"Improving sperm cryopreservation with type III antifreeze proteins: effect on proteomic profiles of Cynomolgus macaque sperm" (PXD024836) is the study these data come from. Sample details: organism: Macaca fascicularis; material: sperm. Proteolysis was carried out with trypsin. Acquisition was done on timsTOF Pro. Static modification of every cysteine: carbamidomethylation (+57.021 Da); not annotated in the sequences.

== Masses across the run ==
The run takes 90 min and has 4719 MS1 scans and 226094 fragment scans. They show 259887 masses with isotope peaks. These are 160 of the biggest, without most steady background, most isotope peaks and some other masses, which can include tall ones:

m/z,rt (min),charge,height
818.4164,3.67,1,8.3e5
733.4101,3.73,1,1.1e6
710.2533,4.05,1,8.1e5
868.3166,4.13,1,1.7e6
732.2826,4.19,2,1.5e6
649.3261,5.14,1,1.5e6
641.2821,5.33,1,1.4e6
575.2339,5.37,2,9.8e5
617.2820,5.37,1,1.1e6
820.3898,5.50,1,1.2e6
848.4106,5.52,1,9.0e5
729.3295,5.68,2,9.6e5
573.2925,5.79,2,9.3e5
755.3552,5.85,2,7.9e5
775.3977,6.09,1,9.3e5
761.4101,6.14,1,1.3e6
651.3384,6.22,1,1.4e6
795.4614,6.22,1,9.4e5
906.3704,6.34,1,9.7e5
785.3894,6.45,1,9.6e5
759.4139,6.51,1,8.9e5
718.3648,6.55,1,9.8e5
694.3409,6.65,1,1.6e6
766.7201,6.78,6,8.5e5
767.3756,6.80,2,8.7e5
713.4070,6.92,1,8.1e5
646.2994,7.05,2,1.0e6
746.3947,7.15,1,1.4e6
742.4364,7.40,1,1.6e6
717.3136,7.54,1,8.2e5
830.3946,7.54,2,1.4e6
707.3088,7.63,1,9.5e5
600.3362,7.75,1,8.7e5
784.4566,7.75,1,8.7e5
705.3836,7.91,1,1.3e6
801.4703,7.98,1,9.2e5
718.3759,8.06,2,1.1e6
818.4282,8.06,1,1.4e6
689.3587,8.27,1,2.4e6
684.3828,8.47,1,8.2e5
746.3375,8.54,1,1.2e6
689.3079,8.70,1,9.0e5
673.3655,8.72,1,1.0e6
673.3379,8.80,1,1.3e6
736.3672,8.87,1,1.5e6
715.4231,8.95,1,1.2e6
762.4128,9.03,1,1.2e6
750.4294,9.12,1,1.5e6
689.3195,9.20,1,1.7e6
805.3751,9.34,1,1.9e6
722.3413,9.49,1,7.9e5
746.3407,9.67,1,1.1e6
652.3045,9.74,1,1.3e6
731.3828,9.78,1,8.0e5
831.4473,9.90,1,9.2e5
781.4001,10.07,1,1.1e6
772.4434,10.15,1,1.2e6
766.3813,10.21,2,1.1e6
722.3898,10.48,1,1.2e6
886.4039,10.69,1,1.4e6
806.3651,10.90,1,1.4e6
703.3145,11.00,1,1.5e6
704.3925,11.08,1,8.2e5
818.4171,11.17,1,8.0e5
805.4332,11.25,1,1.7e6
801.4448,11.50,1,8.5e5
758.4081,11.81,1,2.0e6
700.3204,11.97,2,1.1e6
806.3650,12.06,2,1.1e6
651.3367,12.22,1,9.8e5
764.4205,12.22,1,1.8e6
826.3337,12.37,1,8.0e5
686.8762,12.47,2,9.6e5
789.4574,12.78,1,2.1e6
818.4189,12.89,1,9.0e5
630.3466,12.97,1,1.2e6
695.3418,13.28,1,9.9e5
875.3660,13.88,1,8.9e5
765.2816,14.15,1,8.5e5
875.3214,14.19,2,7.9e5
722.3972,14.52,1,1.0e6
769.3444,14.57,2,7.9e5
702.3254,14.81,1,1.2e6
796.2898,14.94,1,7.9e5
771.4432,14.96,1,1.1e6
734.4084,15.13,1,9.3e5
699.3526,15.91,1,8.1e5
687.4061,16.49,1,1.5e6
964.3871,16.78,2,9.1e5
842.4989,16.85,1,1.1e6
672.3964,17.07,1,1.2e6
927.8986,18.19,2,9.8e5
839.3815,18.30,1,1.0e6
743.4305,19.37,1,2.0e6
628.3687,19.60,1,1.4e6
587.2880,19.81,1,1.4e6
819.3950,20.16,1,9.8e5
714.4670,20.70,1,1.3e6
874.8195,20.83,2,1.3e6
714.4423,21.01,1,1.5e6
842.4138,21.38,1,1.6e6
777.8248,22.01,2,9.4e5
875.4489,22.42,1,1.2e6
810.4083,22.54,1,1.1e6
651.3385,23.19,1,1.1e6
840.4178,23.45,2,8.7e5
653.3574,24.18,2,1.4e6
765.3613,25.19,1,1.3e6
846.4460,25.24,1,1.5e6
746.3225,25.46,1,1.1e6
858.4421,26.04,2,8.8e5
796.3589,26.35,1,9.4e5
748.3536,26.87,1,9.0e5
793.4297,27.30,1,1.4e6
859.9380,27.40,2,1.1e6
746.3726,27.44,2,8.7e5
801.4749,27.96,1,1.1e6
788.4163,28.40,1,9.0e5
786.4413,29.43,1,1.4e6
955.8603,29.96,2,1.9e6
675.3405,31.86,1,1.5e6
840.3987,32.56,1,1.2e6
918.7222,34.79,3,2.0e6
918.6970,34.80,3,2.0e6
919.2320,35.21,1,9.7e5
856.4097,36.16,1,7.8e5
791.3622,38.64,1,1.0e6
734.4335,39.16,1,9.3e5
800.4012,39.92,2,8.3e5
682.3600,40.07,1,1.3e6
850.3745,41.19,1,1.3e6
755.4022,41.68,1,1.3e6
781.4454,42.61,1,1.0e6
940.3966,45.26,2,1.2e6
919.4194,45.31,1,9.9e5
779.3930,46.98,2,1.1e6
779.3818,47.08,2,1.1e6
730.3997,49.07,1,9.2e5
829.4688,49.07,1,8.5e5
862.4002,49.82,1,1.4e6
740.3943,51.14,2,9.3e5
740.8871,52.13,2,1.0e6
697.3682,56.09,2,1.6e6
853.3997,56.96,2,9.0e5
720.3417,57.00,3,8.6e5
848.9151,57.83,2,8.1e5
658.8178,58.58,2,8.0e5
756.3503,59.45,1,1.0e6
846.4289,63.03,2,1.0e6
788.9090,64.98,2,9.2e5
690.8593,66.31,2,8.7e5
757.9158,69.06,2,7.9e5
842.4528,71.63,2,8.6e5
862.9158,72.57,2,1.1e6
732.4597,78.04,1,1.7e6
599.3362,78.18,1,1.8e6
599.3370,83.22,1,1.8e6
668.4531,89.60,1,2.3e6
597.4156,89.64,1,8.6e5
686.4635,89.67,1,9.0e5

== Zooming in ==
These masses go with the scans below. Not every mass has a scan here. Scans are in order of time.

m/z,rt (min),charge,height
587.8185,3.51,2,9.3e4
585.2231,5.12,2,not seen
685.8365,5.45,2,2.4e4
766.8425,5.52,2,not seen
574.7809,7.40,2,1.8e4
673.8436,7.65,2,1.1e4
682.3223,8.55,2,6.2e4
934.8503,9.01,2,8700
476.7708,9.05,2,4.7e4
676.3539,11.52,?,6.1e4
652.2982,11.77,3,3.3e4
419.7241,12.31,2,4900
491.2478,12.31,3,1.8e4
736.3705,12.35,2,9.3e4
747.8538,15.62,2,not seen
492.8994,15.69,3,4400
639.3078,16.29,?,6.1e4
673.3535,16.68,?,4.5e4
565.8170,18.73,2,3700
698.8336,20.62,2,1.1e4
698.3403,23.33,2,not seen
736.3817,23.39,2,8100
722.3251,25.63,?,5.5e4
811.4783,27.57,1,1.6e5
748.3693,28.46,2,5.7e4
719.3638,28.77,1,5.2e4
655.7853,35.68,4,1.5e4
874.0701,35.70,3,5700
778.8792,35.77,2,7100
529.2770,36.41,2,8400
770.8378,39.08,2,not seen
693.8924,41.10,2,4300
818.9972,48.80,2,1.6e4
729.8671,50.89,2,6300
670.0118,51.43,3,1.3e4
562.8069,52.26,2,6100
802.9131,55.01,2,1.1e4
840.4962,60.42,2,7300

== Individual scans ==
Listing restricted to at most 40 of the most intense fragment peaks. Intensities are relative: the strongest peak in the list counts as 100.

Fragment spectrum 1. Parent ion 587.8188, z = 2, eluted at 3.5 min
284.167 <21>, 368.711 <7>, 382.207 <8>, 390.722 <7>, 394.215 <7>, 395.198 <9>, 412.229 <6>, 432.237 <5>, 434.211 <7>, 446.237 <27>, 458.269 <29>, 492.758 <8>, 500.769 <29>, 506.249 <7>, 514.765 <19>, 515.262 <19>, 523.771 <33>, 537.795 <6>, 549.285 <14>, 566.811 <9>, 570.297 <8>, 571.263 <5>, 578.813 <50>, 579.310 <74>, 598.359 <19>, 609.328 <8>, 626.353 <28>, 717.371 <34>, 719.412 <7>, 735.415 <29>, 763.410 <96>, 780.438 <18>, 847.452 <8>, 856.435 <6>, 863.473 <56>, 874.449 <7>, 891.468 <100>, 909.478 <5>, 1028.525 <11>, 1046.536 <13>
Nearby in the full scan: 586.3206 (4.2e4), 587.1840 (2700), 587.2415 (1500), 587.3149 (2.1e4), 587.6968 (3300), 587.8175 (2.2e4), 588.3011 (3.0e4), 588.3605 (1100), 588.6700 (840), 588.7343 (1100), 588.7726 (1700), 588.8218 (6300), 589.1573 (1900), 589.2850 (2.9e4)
What each peak is:
mz,ion
284.167,y2
382.207,b7++
394.215,y3-H2O
395.198,y3-NH3
412.229,y3
434.211,internal PAHQ
446.237,b8++
458.269,b4
506.249,b9-NH3++
514.765,b9++
515.262,b9++ 13C
549.285,y4
571.263,internal PAHQH
578.813,parent-H2O++
579.310,parent-NH3++
598.359,a6
609.328,b6-NH3
626.353,b6
717.371,y6
735.415,a7
763.410,b7
856.435,y7-NH3
863.473,a8
874.449,b8-NH3
891.468,b8
1028.525,b9
Candidates:
1. TSLRPAHQHK | 99%

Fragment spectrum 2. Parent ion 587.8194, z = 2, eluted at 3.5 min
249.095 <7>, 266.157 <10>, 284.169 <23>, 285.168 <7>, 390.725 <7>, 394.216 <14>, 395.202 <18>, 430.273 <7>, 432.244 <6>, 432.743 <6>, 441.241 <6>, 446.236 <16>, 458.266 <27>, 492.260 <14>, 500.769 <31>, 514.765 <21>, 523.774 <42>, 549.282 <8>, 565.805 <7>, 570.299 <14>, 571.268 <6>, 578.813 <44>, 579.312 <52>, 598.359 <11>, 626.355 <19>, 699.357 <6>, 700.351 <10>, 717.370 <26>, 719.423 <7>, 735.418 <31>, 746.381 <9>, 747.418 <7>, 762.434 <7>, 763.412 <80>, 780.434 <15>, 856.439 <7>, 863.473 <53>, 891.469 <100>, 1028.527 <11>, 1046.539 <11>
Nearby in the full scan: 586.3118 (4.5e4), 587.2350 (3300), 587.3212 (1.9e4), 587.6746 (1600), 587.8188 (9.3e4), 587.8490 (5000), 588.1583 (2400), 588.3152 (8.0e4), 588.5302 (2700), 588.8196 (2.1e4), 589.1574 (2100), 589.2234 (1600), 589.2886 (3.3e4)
Same precursor as scan 1 and at about the same time. Shared peaks include scan 1's b7, b8, b8++, b9, b9++, y2, y4 and y6.
What each peak is:
mz,ion
266.157,y2-H2O
284.169,y2
394.216,y3-H2O
395.202,y3-NH3
430.273,a4
441.241,b4-NH3
446.236,b8++
458.266,b4
514.765,b9++
549.282,y4
571.268,internal PAHQH
578.813,parent-H2O++
579.312,parent-H2O++ 13C
598.359,a6
626.355,b6
700.351,y6-NH3
717.370,y6
735.418,a7
746.381,b7-NH3
763.412,b7
856.439,y7-NH3
863.473,a8
891.469,b8
1028.527,b9
Candidates:
1. TSLRPAHQHK | 99%

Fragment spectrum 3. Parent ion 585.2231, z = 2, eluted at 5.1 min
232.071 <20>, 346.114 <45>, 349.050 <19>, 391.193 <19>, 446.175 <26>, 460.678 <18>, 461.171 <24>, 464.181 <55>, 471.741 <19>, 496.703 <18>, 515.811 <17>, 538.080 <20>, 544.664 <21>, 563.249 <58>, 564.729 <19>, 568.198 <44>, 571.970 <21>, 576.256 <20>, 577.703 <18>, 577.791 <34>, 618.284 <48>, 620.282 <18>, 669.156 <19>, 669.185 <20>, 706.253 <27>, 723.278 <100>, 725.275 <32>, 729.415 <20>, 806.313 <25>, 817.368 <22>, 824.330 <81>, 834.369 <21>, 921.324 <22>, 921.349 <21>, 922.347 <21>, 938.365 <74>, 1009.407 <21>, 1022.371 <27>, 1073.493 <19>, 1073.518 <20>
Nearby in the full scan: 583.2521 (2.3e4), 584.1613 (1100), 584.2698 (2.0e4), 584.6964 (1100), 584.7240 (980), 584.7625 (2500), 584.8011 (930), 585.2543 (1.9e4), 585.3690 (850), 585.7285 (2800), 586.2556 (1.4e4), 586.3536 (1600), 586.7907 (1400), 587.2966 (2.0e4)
What each peak is:
mz,ion
232.071,b2
346.114,b3
446.175,y3-H2O
460.678,y7-H2O++
461.171,y7-NH3++
464.181,y3
563.249,y4
706.253,b6
723.278,y5
806.313,y6-H2O
824.330,y6
921.349,y7-NH3
922.347,y7-NH3 13C
938.365,y7
1009.407,y8
Candidates:
1. CANTCVECR | 99%

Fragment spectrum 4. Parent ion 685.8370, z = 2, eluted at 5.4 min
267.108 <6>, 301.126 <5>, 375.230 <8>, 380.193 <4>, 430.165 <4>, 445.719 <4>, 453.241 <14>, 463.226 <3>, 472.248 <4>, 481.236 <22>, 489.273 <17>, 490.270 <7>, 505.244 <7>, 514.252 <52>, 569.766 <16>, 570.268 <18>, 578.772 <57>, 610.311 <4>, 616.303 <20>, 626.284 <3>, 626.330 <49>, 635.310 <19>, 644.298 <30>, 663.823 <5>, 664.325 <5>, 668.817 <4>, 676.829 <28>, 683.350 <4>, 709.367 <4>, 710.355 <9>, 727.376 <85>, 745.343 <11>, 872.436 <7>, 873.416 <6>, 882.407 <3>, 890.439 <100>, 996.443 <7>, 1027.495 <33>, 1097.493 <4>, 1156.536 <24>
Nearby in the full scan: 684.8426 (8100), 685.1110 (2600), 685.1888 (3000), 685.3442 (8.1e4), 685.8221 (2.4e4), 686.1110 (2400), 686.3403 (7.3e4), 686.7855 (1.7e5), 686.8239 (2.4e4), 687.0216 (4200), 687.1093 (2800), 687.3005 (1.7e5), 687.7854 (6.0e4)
What each peak is:
mz,ion
267.108,internal EH
301.126,internal HY
375.230,y3
430.165,internal EHY
445.719,y7++
453.241,a4
463.226,b4-H2O
472.248,y4-NH3
481.236,b4
489.273,y4
505.244,y8-H2O++
514.252,y8++
569.766,y9-H2O++
570.268,y9-H2O++ 13C
578.772,y9++
616.303,a5
626.284,b5-H2O
626.330,y5
635.310,y10++
644.298,b5
676.829,parent-H2O++
709.367,y6-H2O
710.355,y6-NH3
727.376,y6
745.343,b6
872.436,y7-H2O
873.416,y7-NH3
882.407,b7
890.439,y7
996.443,b8
1027.495,y8
1097.493,b9
1156.536,y9
Candidates:
1. TLEHYTHNTVR | 99%

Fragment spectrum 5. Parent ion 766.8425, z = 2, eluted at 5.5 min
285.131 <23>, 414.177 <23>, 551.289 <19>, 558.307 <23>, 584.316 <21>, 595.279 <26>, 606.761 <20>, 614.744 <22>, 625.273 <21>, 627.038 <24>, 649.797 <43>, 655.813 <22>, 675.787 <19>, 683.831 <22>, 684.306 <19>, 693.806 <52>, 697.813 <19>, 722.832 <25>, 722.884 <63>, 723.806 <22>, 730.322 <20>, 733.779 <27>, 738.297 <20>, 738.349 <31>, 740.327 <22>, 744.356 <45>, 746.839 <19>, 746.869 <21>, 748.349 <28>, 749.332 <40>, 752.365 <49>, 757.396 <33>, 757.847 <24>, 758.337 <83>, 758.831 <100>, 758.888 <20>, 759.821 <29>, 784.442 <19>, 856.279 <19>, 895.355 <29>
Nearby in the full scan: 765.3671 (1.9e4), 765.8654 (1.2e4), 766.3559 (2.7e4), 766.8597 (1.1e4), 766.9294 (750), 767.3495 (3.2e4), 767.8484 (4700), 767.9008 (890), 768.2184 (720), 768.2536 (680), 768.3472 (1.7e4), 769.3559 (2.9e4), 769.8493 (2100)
What each peak is: -
Candidates: none found

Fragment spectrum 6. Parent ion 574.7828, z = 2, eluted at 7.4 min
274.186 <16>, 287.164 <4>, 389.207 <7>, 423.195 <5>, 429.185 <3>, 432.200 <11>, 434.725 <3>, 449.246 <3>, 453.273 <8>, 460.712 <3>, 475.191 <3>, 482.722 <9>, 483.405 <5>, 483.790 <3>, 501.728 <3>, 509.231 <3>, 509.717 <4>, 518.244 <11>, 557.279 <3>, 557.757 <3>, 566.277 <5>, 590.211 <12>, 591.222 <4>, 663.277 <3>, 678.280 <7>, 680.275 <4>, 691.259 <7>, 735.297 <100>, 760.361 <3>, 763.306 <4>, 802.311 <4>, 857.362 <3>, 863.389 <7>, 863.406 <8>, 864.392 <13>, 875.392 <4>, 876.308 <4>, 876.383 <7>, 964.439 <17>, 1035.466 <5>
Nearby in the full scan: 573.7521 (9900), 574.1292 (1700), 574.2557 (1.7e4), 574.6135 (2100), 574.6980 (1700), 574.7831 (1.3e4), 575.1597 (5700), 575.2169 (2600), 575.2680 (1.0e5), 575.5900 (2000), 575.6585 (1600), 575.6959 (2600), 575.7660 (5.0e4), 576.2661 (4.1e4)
What each peak is:
mz,ion
274.186,y2
389.207,y3
423.195,y7-H2O++
429.185,b8-H2O++
432.200,y7++
453.273,b5-H2O
475.191,internal KGCE
482.722,y8++
509.231,y9-H2O++
518.244,y9++
566.277,parent-NH3++
678.280,y5
735.297,y6
760.361,b7
857.362,b8-H2O
863.406,y7
875.392,b8
964.439,y8
1035.466,y9
Candidates:
1. LATKGCEDVR | 99%

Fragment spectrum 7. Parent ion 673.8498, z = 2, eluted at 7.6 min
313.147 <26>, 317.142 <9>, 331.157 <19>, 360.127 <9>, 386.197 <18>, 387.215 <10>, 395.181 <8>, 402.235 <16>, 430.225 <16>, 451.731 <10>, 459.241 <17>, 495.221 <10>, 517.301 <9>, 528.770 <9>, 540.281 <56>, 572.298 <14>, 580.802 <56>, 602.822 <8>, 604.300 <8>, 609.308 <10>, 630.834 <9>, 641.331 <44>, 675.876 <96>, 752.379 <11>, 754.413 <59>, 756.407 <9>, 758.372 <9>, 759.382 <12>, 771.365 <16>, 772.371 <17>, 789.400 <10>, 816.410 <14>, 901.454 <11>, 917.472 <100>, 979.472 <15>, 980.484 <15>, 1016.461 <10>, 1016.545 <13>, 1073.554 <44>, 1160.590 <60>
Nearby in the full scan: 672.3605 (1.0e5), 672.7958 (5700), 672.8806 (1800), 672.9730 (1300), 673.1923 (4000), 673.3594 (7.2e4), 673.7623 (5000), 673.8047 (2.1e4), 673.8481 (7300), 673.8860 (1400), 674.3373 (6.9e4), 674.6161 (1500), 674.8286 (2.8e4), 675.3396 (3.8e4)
What each peak is:
mz,ion
313.147,b4-H2O
331.157,b4
386.197,y3-NH3
430.225,b5
459.241,y7++
528.770,y9-NH3++
540.281,y4
572.298,y10-NH3++
580.802,y10++
641.331,y5
754.413,y6
789.400,b8-H2O
917.472,y7
1016.545,y8
1073.554,y9
1160.590,y10
Candidates:
1. SVSGVYLTHQQK | 99%

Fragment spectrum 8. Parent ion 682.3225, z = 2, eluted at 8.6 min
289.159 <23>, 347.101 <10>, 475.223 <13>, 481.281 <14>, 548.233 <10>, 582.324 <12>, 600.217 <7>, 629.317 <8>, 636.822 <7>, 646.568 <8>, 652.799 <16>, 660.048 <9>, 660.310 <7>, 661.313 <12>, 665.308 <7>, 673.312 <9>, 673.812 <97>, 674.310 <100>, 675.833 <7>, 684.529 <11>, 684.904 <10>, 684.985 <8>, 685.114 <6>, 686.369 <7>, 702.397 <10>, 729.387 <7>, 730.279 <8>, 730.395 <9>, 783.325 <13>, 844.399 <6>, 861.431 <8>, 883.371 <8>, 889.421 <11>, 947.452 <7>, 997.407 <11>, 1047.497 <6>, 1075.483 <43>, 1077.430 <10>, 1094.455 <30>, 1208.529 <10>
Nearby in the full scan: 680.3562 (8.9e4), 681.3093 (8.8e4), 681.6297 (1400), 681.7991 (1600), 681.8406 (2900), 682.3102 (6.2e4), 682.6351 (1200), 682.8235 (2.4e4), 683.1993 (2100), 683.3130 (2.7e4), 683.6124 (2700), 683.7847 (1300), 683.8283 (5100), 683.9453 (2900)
What each peak is:
mz,ion
289.159,y2
347.101,internal CGE
475.223,y4
481.281,b4
582.324,b5
673.312,parent-H2O++
673.812,parent-NH3++
674.310,parent-NH3++ 13C
729.387,b6
861.431,a7
883.371,y7
889.421,b7
997.407,y8
1047.497,a9
1075.483,b9
1077.430,y9-NH3
1094.455,y9
Candidates:
1. RLPNTFCGENR | 99%

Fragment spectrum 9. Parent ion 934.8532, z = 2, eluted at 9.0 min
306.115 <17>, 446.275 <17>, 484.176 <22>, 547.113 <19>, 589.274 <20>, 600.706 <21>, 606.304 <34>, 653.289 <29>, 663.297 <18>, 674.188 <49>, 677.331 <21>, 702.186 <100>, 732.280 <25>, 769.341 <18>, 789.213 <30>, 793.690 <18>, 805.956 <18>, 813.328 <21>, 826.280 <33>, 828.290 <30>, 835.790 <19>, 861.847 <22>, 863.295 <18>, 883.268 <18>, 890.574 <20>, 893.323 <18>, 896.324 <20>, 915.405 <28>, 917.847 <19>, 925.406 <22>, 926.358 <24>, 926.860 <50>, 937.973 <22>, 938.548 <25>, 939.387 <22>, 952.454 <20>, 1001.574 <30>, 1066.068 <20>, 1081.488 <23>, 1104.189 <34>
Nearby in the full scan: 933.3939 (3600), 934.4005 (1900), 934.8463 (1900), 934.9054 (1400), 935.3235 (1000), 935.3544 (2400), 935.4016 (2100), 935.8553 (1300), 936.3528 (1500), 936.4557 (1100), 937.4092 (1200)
What each peak is: -
Candidates: no confident match

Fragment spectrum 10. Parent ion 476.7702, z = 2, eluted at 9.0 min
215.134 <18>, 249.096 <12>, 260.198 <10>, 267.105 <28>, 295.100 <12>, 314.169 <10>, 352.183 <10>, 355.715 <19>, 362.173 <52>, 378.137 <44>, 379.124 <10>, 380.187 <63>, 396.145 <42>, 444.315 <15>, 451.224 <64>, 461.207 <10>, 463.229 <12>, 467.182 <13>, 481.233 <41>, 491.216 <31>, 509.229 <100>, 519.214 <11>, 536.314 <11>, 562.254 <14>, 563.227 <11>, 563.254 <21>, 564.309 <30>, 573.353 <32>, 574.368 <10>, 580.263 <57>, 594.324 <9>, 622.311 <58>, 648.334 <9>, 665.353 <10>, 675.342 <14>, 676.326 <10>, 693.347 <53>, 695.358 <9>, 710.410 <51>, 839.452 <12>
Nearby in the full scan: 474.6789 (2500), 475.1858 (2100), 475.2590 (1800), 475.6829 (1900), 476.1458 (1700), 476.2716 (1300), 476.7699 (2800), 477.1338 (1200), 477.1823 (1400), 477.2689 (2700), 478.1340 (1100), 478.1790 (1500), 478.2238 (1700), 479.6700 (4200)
What each peak is:
mz,ion
215.134,a2
249.096,internal EH-H2O
267.105,internal EH
314.169,internal ELA
362.173,b3-H2O
378.137,internal EHE-H2O
380.187,b3
396.145,internal EHE
444.315,y4
451.224,internal HELA
481.233,a4
491.216,b4-H2O
509.229,b4
573.353,y5
622.311,b5
665.353,a6
675.342,b6-H2O
693.347,b6
710.410,y6
839.452,y7
Candidates:
1. LEHELAIK | 95%

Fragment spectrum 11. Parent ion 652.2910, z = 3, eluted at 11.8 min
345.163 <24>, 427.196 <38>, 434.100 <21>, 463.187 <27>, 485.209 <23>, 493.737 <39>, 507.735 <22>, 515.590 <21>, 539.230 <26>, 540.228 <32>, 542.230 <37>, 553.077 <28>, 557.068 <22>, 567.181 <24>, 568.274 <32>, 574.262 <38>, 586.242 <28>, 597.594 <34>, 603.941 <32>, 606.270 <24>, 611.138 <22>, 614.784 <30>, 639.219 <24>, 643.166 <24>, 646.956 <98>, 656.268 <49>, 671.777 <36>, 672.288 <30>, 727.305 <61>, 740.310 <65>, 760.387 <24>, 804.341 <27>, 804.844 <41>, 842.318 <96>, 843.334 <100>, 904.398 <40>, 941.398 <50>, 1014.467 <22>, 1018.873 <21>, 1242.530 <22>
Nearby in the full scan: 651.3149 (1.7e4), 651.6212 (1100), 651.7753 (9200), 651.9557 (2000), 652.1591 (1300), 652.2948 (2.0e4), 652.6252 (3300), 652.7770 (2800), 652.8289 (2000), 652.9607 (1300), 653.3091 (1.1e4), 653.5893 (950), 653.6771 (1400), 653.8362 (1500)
What each peak is:
mz,ion
427.196,y3
507.735,b8++
539.230,internal HTYH
542.230,y4
606.270,b10-NH3++
614.784,b10++
656.268,y5
671.777,y11++
727.305,y6
740.310,y12++
804.341,y13++
804.844,y13++ 13C
904.398,y15++
941.398,y8
1014.467,b8
Candidates:
1. FSIQHTYHVDANDHDR | 90%

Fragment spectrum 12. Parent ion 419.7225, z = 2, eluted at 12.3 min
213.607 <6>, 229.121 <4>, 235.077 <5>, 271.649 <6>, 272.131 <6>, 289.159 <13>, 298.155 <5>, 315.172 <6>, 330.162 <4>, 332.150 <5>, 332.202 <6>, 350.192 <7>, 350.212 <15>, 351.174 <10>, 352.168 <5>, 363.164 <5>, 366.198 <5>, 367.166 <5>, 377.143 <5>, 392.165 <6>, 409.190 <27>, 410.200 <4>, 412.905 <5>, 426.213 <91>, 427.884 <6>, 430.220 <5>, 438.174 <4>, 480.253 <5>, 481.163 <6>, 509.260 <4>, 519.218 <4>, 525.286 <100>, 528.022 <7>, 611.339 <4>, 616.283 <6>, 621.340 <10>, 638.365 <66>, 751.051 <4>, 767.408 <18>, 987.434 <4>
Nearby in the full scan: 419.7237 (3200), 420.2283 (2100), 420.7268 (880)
What each peak is:
mz,ion
272.131,y2-NH3
289.159,y2
350.212,internal LVH
351.174,internal VHN
409.190,y3-NH3
426.213,y3
525.286,y4
621.340,y5-NH3
638.365,y5
767.408,y6
Candidates:
1. AELVHNR | 99%

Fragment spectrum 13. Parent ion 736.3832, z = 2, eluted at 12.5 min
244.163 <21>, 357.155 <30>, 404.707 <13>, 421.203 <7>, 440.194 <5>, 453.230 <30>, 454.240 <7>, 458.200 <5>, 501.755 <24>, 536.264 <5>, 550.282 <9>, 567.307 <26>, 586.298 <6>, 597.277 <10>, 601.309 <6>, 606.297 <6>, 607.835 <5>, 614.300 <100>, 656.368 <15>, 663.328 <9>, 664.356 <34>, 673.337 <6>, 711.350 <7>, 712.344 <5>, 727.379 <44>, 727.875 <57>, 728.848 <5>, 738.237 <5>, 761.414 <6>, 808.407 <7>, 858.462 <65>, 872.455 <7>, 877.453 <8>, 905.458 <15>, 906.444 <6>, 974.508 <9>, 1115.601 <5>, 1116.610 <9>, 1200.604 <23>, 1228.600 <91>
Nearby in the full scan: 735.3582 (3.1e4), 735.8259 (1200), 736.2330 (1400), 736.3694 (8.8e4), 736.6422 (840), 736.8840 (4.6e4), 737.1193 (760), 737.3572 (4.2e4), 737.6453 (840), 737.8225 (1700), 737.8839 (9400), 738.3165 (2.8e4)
What each peak is:
mz,ion
244.163,y2
357.155,b3
404.707,b7++
421.203,internal PPPE
440.194,b4-H2O
453.230,b8++
458.200,b4
501.755,b9++
550.282,b10++
567.307,y5
597.277,b5-NH3
606.297,b11-NH3++
607.835,y11++
614.300,b5
656.368,y12++
663.328,b12++
664.356,y6
711.350,b6
727.379,parent-H2O++
727.875,parent-NH3++
761.414,y7
808.407,b7
858.462,y8
905.458,b8
1115.601,y10
1200.604,a11
1228.600,b11
Candidates:
1. CPVTRPPPPPEPK | 99%

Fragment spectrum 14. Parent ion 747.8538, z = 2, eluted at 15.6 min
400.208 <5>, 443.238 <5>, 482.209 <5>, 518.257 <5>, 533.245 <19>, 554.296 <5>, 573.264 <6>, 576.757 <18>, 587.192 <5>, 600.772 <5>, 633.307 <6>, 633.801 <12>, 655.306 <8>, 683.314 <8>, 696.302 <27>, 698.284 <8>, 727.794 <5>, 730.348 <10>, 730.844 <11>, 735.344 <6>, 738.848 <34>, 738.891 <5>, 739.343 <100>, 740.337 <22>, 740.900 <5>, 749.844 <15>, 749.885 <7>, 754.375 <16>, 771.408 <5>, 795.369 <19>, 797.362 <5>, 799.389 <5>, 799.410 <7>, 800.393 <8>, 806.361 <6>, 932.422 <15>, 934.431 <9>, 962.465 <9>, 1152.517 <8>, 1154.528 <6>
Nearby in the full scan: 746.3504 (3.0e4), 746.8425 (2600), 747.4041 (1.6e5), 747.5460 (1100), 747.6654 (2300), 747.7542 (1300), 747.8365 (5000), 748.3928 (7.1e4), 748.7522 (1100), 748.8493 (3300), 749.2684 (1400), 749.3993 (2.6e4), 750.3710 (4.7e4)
What each peak is:
mz,ion
400.208,b7++
533.245,y4
576.757,y9++
633.307,y10++
683.314,b6-NH3
696.302,y5
738.848,parent-H2O++
739.343,parent-NH3++
771.408,a7
795.369,y6
799.410,b7
932.422,y7
962.465,b8
1152.517,y9
Candidates:
1. QTLGYHVYPTCR | 90%

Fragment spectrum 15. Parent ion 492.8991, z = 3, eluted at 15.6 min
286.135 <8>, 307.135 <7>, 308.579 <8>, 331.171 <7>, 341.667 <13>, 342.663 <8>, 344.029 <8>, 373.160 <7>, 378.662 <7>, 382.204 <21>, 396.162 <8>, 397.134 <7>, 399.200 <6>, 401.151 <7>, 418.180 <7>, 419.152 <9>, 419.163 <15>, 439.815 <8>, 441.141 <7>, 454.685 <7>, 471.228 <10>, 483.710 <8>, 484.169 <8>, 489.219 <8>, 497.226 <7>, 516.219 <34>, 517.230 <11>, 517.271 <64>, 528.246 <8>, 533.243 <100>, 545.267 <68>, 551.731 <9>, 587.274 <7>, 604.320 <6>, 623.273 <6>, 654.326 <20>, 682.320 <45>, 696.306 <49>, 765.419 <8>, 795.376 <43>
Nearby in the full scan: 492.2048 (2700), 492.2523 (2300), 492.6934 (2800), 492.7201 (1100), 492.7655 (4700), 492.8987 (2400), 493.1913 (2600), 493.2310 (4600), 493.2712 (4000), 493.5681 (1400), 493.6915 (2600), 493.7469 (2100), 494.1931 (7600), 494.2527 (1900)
What each peak is:
mz,ion
341.667,b6++
382.204,b4
418.180,y3-H2O
419.163,y3-NH3
471.228,internal LGYH
516.219,y4-NH3
517.271,a5
528.246,b5-NH3
533.243,y4
545.267,b5
654.326,a6
682.320,b6
696.306,y5
795.376,y6
Candidates:
1. QT[Dehydrated]LGYHVYPTCR | 35%

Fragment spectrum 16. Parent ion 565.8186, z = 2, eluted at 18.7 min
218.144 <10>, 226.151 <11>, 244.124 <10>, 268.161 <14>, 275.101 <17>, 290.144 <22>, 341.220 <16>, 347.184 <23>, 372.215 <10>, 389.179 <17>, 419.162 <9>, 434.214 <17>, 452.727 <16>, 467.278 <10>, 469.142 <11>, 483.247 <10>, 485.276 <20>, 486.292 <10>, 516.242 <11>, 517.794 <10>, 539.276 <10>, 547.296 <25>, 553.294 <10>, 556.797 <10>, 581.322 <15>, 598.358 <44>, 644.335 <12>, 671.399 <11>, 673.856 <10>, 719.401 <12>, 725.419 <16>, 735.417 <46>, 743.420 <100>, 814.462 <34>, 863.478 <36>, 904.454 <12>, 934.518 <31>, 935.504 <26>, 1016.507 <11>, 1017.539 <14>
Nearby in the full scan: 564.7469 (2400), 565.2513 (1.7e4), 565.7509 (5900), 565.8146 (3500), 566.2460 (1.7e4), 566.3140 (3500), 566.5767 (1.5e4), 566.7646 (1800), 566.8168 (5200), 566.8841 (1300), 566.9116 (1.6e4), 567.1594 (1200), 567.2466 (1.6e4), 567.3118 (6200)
What each peak is:
mz,ion
268.161,b3
485.276,y4
598.358,y5
735.417,y6
863.478,y7
934.518,y8
Candidates:
1. PVAQHLNPVR | 99%

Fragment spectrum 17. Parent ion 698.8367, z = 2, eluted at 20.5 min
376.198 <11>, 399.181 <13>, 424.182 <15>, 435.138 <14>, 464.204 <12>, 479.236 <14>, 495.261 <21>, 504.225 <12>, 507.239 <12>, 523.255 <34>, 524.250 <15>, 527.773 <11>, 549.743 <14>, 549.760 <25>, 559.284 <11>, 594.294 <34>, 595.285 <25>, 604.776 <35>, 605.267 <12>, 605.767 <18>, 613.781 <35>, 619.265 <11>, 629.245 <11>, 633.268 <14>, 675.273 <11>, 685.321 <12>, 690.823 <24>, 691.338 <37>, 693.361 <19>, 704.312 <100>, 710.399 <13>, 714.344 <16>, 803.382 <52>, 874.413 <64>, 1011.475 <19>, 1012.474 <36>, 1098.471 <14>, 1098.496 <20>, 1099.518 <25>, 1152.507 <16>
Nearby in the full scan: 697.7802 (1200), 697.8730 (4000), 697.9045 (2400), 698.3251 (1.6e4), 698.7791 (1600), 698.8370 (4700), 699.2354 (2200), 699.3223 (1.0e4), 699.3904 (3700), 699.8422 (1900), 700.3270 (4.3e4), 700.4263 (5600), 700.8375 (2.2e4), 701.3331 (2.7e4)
What each peak is:
mz,ion
495.261,a5
523.255,b5
549.760,y10++
594.294,b6
604.776,y11-H2O++
605.267,y11-NH3++
613.781,y11++
633.268,y5
693.361,b7
704.312,y6
803.382,y7
874.413,y8
1011.475,y9
1098.496,y10
Candidates:
1. AVQSHAVAEEEAR | 99%

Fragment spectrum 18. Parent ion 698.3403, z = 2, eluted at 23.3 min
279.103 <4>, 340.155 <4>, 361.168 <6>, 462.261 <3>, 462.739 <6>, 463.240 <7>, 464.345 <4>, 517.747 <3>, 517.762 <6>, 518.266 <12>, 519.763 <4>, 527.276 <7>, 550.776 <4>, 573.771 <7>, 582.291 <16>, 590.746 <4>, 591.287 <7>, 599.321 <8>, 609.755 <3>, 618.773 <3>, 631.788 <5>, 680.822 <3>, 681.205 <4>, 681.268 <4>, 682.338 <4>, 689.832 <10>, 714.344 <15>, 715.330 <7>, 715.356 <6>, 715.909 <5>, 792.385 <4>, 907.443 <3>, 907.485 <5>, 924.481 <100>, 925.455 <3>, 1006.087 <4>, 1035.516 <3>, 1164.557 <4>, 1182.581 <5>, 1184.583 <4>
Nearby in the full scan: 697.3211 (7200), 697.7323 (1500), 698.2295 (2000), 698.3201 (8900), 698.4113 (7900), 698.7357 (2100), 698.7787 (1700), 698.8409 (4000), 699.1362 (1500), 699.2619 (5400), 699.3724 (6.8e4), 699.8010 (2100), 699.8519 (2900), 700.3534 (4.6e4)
What each peak is:
mz,ion
462.261,y4
462.739,y8++
463.240,y8++ 13C
517.762,y9-H2O++
518.266,y9-NH3++
582.291,y5-NH3
591.287,y10++
599.321,y5
682.338,b6
689.832,parent-NH3++
714.344,y6
907.443,y8-NH3
924.481,y8
1035.516,y9-NH3
1164.557,y10-NH3
Candidates:
1. DVEQPLDHSSLR | 85%

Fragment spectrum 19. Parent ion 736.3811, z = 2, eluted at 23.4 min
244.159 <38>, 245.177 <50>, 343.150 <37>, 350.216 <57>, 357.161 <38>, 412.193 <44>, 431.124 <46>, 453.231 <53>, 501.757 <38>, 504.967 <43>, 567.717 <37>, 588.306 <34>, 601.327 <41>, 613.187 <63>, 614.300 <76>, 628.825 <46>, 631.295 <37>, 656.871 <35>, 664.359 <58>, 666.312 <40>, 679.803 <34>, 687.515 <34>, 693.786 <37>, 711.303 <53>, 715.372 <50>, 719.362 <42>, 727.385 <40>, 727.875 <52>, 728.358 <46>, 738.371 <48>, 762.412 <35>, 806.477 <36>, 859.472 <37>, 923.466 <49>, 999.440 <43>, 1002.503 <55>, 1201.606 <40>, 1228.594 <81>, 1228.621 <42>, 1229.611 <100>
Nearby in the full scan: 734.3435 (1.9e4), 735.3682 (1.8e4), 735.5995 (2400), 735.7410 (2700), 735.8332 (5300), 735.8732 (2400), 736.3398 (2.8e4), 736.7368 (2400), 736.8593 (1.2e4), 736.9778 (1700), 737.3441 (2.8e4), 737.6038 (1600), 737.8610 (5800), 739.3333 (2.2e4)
Same precursor as scan 13, but 11 min later. Recurring here: scan 13's b5, b8++, b9++, b11 and y6.
What each peak is:
mz,ion
453.231,b8++
501.757,b9++
614.300,b5
664.359,y6
1002.503,b9
1228.594,b11
Candidates:
1. CPVTRPPPPPEPK | 99%

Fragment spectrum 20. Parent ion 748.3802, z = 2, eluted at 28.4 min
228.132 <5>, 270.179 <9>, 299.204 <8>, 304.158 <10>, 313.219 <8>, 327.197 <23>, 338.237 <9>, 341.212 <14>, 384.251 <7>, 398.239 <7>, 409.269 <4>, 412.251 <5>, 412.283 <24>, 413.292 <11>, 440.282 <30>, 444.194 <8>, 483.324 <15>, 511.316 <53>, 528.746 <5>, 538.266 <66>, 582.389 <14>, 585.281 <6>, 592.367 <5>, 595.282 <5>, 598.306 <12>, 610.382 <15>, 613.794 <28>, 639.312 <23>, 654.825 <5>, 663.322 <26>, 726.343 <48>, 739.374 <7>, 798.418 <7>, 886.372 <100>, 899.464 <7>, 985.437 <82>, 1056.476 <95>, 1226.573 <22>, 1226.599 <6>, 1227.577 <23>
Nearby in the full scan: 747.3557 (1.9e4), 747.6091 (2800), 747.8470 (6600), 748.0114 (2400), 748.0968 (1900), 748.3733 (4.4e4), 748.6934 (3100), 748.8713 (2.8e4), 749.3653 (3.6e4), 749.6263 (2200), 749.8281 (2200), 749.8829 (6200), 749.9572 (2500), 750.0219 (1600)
What each peak is:
mz,ion
270.179,b3
299.204,a4
304.158,y2
327.197,b4
341.212,internal VGLA
412.283,a5
440.282,b5
483.324,a6
511.316,b6
528.746,y9++
538.266,y4
582.389,a7
585.281,y10++
592.367,b7-H2O
610.382,b7
613.794,y11++
639.312,y5
663.322,y12++
726.343,y6
739.374,parent-H2O++
886.372,y7
985.437,y8
1056.476,y9
1226.573,y11
1227.577,y11 13C
Candidates:
1. GLVGLAVCSTPHER | 99%

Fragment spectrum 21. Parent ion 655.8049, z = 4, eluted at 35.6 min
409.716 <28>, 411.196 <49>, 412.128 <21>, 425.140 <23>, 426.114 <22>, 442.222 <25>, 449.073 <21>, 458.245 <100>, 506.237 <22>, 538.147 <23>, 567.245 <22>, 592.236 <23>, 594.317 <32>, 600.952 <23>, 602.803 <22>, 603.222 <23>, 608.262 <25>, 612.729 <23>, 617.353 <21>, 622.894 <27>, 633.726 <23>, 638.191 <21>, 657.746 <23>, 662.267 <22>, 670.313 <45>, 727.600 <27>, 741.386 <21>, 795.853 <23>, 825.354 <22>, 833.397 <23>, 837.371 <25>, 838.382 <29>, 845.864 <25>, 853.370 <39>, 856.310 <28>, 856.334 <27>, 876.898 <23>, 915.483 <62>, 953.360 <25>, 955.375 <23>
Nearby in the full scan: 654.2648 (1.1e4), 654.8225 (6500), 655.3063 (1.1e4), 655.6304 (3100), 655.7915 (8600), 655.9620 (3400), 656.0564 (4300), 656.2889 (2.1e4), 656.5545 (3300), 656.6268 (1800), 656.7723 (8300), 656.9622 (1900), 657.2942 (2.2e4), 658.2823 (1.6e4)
What each peak is:
mz,ion
409.716,y7++
442.222,internal PKDT
458.245,y8++
670.313,internal PPKDTM
795.853,b13++
825.354,b21+++
833.397,b7-NH3
837.371,y14++
853.370,b14++
876.898,y15-H2O++
915.483,y8
Candidates:
1. ETAHWKPPPWNDMDPPKDTMVK | 60%

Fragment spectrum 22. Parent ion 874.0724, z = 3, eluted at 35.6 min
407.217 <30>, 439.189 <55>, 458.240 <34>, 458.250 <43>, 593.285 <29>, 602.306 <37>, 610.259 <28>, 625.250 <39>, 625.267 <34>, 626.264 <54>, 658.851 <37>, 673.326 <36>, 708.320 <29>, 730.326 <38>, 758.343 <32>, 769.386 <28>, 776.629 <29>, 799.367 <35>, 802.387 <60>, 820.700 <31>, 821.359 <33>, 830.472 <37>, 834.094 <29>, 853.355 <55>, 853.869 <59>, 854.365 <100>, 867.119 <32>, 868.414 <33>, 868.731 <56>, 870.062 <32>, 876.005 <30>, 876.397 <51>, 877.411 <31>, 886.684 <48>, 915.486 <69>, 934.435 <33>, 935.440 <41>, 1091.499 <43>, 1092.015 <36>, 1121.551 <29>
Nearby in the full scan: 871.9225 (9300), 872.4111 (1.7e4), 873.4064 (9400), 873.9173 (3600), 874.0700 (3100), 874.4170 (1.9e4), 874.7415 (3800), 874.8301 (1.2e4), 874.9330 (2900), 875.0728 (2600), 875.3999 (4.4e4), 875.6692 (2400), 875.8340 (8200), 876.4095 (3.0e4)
What each peak is:
mz,ion
439.189,b4
458.250,y8++
593.285,y5
610.259,internal PPWND
625.267,b5
730.326,b12++
853.355,b14++
868.414,parent-NH3+++
877.411,y15-NH3++
915.486,y8
934.435,y16++
1091.499,y18++
Candidates:
1. ETAHWKPPPWNDMDPPKDTMVK | 60%

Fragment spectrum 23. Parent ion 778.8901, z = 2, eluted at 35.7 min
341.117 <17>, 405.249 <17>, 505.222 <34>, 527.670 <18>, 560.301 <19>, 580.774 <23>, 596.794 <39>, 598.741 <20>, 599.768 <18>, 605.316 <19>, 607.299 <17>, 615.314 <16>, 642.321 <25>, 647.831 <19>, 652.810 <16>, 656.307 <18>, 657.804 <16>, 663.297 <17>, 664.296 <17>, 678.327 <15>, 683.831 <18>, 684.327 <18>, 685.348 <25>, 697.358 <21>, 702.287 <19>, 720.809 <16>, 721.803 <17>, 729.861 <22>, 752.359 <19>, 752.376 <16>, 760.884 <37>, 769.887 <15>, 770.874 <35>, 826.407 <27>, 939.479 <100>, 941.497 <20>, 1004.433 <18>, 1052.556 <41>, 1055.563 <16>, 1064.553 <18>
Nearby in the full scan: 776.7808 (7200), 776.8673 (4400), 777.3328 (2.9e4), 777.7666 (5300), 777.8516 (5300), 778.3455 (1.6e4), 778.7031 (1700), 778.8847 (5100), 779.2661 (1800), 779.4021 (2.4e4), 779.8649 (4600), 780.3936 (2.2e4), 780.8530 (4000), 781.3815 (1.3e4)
What each peak is:
mz,ion
505.222,b5
560.301,y5
656.307,b12++
697.358,y6
769.887,parent-H2O++
826.407,y7
939.479,y8
1052.556,y9
Candidates:
1. TSSTQILEHQDAVK | 85%

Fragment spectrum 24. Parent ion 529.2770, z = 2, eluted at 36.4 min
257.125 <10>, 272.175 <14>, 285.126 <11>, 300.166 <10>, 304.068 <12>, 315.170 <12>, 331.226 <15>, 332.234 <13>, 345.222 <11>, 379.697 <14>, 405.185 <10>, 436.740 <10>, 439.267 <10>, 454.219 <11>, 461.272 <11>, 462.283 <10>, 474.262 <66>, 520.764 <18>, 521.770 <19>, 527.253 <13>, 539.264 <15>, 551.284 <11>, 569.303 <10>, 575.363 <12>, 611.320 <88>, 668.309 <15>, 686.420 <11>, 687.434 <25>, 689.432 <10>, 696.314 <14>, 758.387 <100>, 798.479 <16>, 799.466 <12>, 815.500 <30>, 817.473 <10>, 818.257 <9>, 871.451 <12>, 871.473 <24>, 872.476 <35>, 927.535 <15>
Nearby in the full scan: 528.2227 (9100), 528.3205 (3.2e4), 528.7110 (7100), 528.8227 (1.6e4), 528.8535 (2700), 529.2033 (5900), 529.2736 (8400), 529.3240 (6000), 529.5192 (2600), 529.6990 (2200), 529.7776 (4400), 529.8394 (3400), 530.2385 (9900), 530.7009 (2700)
What each peak is:
mz,ion
272.175,a2
300.166,b2
345.222,y3
379.697,y6++
474.262,y4
520.764,parent-NH3++
527.253,internal LFHE
611.320,y5
758.387,y6
871.473,y7
Candidates:
1. WLFHEIGR | 99%

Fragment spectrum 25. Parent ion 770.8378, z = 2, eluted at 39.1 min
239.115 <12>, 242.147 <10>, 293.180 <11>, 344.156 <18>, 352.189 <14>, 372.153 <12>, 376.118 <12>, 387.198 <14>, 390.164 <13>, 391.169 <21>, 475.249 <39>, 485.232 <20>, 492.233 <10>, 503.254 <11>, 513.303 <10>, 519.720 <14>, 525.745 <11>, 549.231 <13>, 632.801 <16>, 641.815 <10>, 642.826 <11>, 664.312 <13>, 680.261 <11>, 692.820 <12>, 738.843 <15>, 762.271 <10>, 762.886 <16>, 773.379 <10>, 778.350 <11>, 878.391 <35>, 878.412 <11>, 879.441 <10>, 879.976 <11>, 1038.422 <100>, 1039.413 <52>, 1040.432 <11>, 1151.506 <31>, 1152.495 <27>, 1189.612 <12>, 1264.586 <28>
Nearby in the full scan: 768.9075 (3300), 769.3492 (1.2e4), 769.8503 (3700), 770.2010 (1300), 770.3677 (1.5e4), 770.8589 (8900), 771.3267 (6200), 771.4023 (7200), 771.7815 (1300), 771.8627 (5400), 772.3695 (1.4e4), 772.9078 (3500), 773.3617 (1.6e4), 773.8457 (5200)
What each peak is:
mz,ion
372.153,b3-H2O
376.118,internal MED
390.164,b3
485.232,b4-H2O
503.254,b4
519.720,y8++
632.801,y10++
738.843,parent-CH4SO++
878.391,b7
878.412,y7
1038.422,y8
1151.506,y9
1264.586,y10
Candidates:
1. EM[Oxidation]LICTNMEDLR | 90%

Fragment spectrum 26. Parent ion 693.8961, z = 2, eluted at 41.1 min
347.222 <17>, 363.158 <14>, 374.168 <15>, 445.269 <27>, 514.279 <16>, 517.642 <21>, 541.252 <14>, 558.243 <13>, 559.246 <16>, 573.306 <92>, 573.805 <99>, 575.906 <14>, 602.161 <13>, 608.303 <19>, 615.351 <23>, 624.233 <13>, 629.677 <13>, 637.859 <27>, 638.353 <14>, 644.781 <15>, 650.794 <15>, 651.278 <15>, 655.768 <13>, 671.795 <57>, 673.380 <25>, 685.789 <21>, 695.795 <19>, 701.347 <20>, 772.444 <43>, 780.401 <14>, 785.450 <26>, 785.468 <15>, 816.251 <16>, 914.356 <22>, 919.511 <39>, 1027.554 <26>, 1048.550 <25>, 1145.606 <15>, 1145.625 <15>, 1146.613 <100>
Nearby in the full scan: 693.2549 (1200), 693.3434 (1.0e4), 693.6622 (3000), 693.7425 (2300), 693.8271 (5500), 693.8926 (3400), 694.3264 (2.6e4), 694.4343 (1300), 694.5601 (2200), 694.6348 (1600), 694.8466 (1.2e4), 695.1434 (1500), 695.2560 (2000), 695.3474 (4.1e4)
What each peak is:
mz,ion
374.168,internal PEF
445.269,y4
573.306,y10++
573.805,y10++ 13C
615.351,b5
673.380,y6
772.444,y7
919.511,y8
1048.550,y9
1145.606,y10
Candidates:
1. LKPEFVDIINAK | 99%

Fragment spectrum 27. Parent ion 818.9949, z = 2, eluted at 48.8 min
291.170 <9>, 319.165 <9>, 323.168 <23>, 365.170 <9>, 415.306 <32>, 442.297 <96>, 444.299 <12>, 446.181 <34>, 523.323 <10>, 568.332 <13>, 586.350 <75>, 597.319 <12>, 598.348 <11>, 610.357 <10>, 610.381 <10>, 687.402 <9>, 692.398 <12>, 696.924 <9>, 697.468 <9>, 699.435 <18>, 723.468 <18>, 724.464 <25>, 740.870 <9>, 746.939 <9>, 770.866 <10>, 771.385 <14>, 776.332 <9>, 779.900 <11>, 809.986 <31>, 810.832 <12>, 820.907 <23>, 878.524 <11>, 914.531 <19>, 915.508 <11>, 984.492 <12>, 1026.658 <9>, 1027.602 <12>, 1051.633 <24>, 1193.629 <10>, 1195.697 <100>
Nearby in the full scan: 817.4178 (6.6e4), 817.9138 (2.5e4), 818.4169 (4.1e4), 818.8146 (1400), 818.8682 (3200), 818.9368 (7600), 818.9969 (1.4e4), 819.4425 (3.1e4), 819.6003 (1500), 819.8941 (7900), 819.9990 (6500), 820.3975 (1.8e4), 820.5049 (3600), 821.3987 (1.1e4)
What each peak is:
mz,ion
442.297,b4
568.332,y6-H2O
586.350,y6
598.348,y12++
610.381,b6
687.402,b14-H2O++
699.435,y7
723.468,b7
809.986,parent-H2O++
914.531,y9
1027.602,y10
1051.633,b10
1195.697,y12
Candidates:
1. KVTLPAISQIPGVSVK | 90%

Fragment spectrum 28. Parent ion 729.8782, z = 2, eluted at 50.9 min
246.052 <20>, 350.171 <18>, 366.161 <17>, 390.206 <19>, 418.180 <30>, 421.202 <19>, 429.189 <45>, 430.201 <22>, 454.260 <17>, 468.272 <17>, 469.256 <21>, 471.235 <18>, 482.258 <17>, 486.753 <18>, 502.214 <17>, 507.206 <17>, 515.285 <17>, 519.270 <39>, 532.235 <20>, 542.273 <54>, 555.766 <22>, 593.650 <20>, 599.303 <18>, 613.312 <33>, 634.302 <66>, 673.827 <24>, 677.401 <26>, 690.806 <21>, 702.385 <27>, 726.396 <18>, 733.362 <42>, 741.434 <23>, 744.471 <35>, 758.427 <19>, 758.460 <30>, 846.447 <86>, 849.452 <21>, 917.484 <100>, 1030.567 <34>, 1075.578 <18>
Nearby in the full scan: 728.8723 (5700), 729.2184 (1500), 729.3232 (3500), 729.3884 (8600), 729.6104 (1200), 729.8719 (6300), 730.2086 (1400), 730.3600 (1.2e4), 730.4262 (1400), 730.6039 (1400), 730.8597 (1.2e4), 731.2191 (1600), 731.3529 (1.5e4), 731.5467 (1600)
What each peak is:
mz,ion
429.189,b4
519.270,y5
542.273,b5
613.312,b6
634.302,y6
726.396,b7
733.362,y7
846.447,y8
917.484,y9
1030.567,y10
Candidates:
1. LADELALVDVASDK | 90%

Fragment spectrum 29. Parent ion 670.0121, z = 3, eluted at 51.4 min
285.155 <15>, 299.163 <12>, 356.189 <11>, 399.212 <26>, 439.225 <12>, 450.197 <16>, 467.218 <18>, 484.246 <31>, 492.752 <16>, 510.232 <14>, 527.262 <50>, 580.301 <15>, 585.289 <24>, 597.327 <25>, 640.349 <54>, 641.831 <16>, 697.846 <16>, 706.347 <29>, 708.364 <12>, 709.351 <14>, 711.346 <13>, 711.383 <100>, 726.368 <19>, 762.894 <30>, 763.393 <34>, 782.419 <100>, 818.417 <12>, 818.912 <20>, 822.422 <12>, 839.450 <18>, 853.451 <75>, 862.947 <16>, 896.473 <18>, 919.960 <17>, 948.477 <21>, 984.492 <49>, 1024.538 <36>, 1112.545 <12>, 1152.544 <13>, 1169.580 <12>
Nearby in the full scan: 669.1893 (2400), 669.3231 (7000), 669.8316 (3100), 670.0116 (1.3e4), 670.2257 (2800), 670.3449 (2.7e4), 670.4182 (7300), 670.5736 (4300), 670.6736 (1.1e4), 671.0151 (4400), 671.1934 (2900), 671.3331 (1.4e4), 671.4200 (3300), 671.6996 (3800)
What each peak is:
mz,ion
285.155,b3
356.189,b4
399.212,y3
467.218,b5-NH3
484.246,b5
492.752,y9++
510.232,y4-NH3
527.262,y4
580.301,b6-NH3
585.289,y11++
597.327,b6
640.349,y5
641.831,y12++
697.846,y13-NH3++
706.347,y13++
708.364,b7-H2O
709.351,b7-NH3
711.383,y6
726.368,b7
762.894,y14++
763.393,y14++ 13C
782.419,y7
818.417,y15-NH3++
818.912,y15-NH3++ 13C
822.422,b8-NH3
839.450,b8
853.451,y8
896.473,b9
984.492,y9
1024.538,b10
1112.545,y10
1152.544,y11-NH3
1169.580,y11
Candidates:
1. IGNAQIELGQMAAALQSHR | 99%

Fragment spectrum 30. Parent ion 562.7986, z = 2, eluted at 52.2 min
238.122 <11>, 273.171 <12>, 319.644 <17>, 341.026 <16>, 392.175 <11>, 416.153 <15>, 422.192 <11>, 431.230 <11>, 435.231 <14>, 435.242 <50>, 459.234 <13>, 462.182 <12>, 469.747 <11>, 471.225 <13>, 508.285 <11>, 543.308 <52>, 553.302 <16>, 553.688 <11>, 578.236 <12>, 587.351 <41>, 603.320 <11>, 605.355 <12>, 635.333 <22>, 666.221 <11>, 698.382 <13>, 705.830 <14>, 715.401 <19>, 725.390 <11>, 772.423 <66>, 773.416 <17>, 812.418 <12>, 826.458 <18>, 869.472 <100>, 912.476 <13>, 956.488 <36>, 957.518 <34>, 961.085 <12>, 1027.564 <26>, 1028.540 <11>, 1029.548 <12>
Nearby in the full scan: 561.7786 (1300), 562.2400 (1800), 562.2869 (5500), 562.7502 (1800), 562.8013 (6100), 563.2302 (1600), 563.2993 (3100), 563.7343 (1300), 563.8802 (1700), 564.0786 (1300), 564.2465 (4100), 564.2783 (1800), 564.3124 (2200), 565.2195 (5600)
What each peak is:
mz,ion
238.122,b3-H2O
435.242,y8++
469.747,y9-H2O++
587.351,y5
698.382,y6-NH3
715.401,y6
772.423,y7
869.472,y8
956.488,y9
1027.564,y10
Candidates:
1. PASPGQLTTPR | 99%

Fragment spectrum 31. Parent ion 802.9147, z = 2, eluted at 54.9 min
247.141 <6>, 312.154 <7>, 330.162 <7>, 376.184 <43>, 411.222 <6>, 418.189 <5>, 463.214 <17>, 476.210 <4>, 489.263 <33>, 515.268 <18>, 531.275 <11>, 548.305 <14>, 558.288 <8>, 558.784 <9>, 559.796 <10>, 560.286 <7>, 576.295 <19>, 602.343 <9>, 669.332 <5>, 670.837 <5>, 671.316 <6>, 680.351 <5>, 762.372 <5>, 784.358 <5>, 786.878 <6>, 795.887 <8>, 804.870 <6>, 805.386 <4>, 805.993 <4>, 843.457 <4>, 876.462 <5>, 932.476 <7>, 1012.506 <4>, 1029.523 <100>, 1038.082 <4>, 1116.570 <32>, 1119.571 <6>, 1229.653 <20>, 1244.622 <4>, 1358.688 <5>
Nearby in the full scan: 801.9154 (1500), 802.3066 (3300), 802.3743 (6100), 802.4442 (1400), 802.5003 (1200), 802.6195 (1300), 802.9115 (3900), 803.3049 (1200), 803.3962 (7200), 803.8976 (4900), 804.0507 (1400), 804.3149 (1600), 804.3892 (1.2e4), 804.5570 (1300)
What each peak is:
mz,ion
247.141,b2
312.154,internal ELS-H2O
330.162,internal ELS
376.184,b3
489.263,b4
515.268,y9++
548.305,a5
558.288,b5-H2O
558.784,y10++
576.295,b5
602.343,y5
669.332,internal PGLCLQ
670.837,y12-H2O++
762.372,y6
843.457,b8
932.476,y8
1012.506,y9-NH3
1029.523,y9
1116.570,b10
1229.653,y11
1244.622,b11
1358.688,y12
Candidates:
1. FVELSPGLCLQDVK | 99%

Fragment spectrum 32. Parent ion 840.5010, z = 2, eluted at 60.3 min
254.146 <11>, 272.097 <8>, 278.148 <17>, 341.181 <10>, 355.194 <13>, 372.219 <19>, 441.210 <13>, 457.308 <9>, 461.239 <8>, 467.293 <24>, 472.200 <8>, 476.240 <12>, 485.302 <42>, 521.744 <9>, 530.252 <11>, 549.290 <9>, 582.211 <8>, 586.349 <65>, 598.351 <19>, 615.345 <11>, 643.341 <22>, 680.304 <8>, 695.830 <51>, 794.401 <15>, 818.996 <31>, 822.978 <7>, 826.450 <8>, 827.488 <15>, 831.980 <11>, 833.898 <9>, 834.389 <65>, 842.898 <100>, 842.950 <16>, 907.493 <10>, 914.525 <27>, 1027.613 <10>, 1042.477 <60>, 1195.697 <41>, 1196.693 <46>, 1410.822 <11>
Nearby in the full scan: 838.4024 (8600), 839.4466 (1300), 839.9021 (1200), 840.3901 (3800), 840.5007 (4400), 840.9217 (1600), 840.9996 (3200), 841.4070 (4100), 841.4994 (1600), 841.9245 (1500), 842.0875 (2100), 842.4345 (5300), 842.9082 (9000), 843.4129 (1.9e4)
What each peak is:
mz,ion
254.146,b2-NH3
341.181,internal PGVS
355.194,b3-NH3
372.219,b3
457.308,a4
467.293,b4-H2O
485.302,b4
586.349,y6
598.351,y12++
827.488,y8
831.980,parent-NH3++
914.525,y9
1027.613,y10
1195.697,y12
1196.693,y12 13C
Candidates:
1. K[Carbamyl]VTLPAISQIPGVSVK | 40%

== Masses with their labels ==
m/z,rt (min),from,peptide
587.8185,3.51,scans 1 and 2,TSLRPAHQHK
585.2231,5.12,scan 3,CANTCVECR
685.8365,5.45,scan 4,TLEHYTHNTVR
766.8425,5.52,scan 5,not assigned
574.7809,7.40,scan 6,LATKGCEDVR
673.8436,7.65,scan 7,SVSGVYLTHQQK
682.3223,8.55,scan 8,RLPNTFCGENR
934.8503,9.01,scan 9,not assigned
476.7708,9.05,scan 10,LEHELAIK
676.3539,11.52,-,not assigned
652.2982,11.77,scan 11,FSIQHTYHVDANDHDR
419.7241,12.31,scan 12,AELVHNR
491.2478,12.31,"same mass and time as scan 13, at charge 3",CPVTRPPPPPEPK
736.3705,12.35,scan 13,CPVTRPPPPPEPK
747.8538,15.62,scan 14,QTLGYHVYPTCR
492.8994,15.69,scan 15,QT[Dehydrated]LGYHVYPTCR (only a guess)
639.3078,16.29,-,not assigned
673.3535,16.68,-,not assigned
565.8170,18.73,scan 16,PVAQHLNPVR
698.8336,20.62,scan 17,AVQSHAVAEEEAR
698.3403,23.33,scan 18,DVEQPLDHSSLR
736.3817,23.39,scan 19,CPVTRPPPPPEPK
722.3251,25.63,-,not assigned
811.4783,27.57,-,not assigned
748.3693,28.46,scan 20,GLVGLAVCSTPHER
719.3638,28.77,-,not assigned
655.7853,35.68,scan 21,ETAHWKPPPWNDMDPPKDTMVK (uncertain)
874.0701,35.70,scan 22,ETAHWKPPPWNDMDPPKDTMVK (uncertain)
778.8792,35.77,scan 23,TSSTQILEHQDAVK
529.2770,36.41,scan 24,WLFHEIGR
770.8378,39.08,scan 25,EM[Oxidation]LICTNMEDLR
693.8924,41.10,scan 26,LKPEFVDIINAK
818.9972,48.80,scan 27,KVTLPAISQIPGVSVK
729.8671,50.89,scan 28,LADELALVDVASDK
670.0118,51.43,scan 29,IGNAQIELGQMAAALQSHR
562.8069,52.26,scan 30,PASPGQLTTPR
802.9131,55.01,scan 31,FVELSPGLCLQDVK
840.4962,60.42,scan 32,K[Carbamyl]VTLPAISQIPGVSVK (only a guess)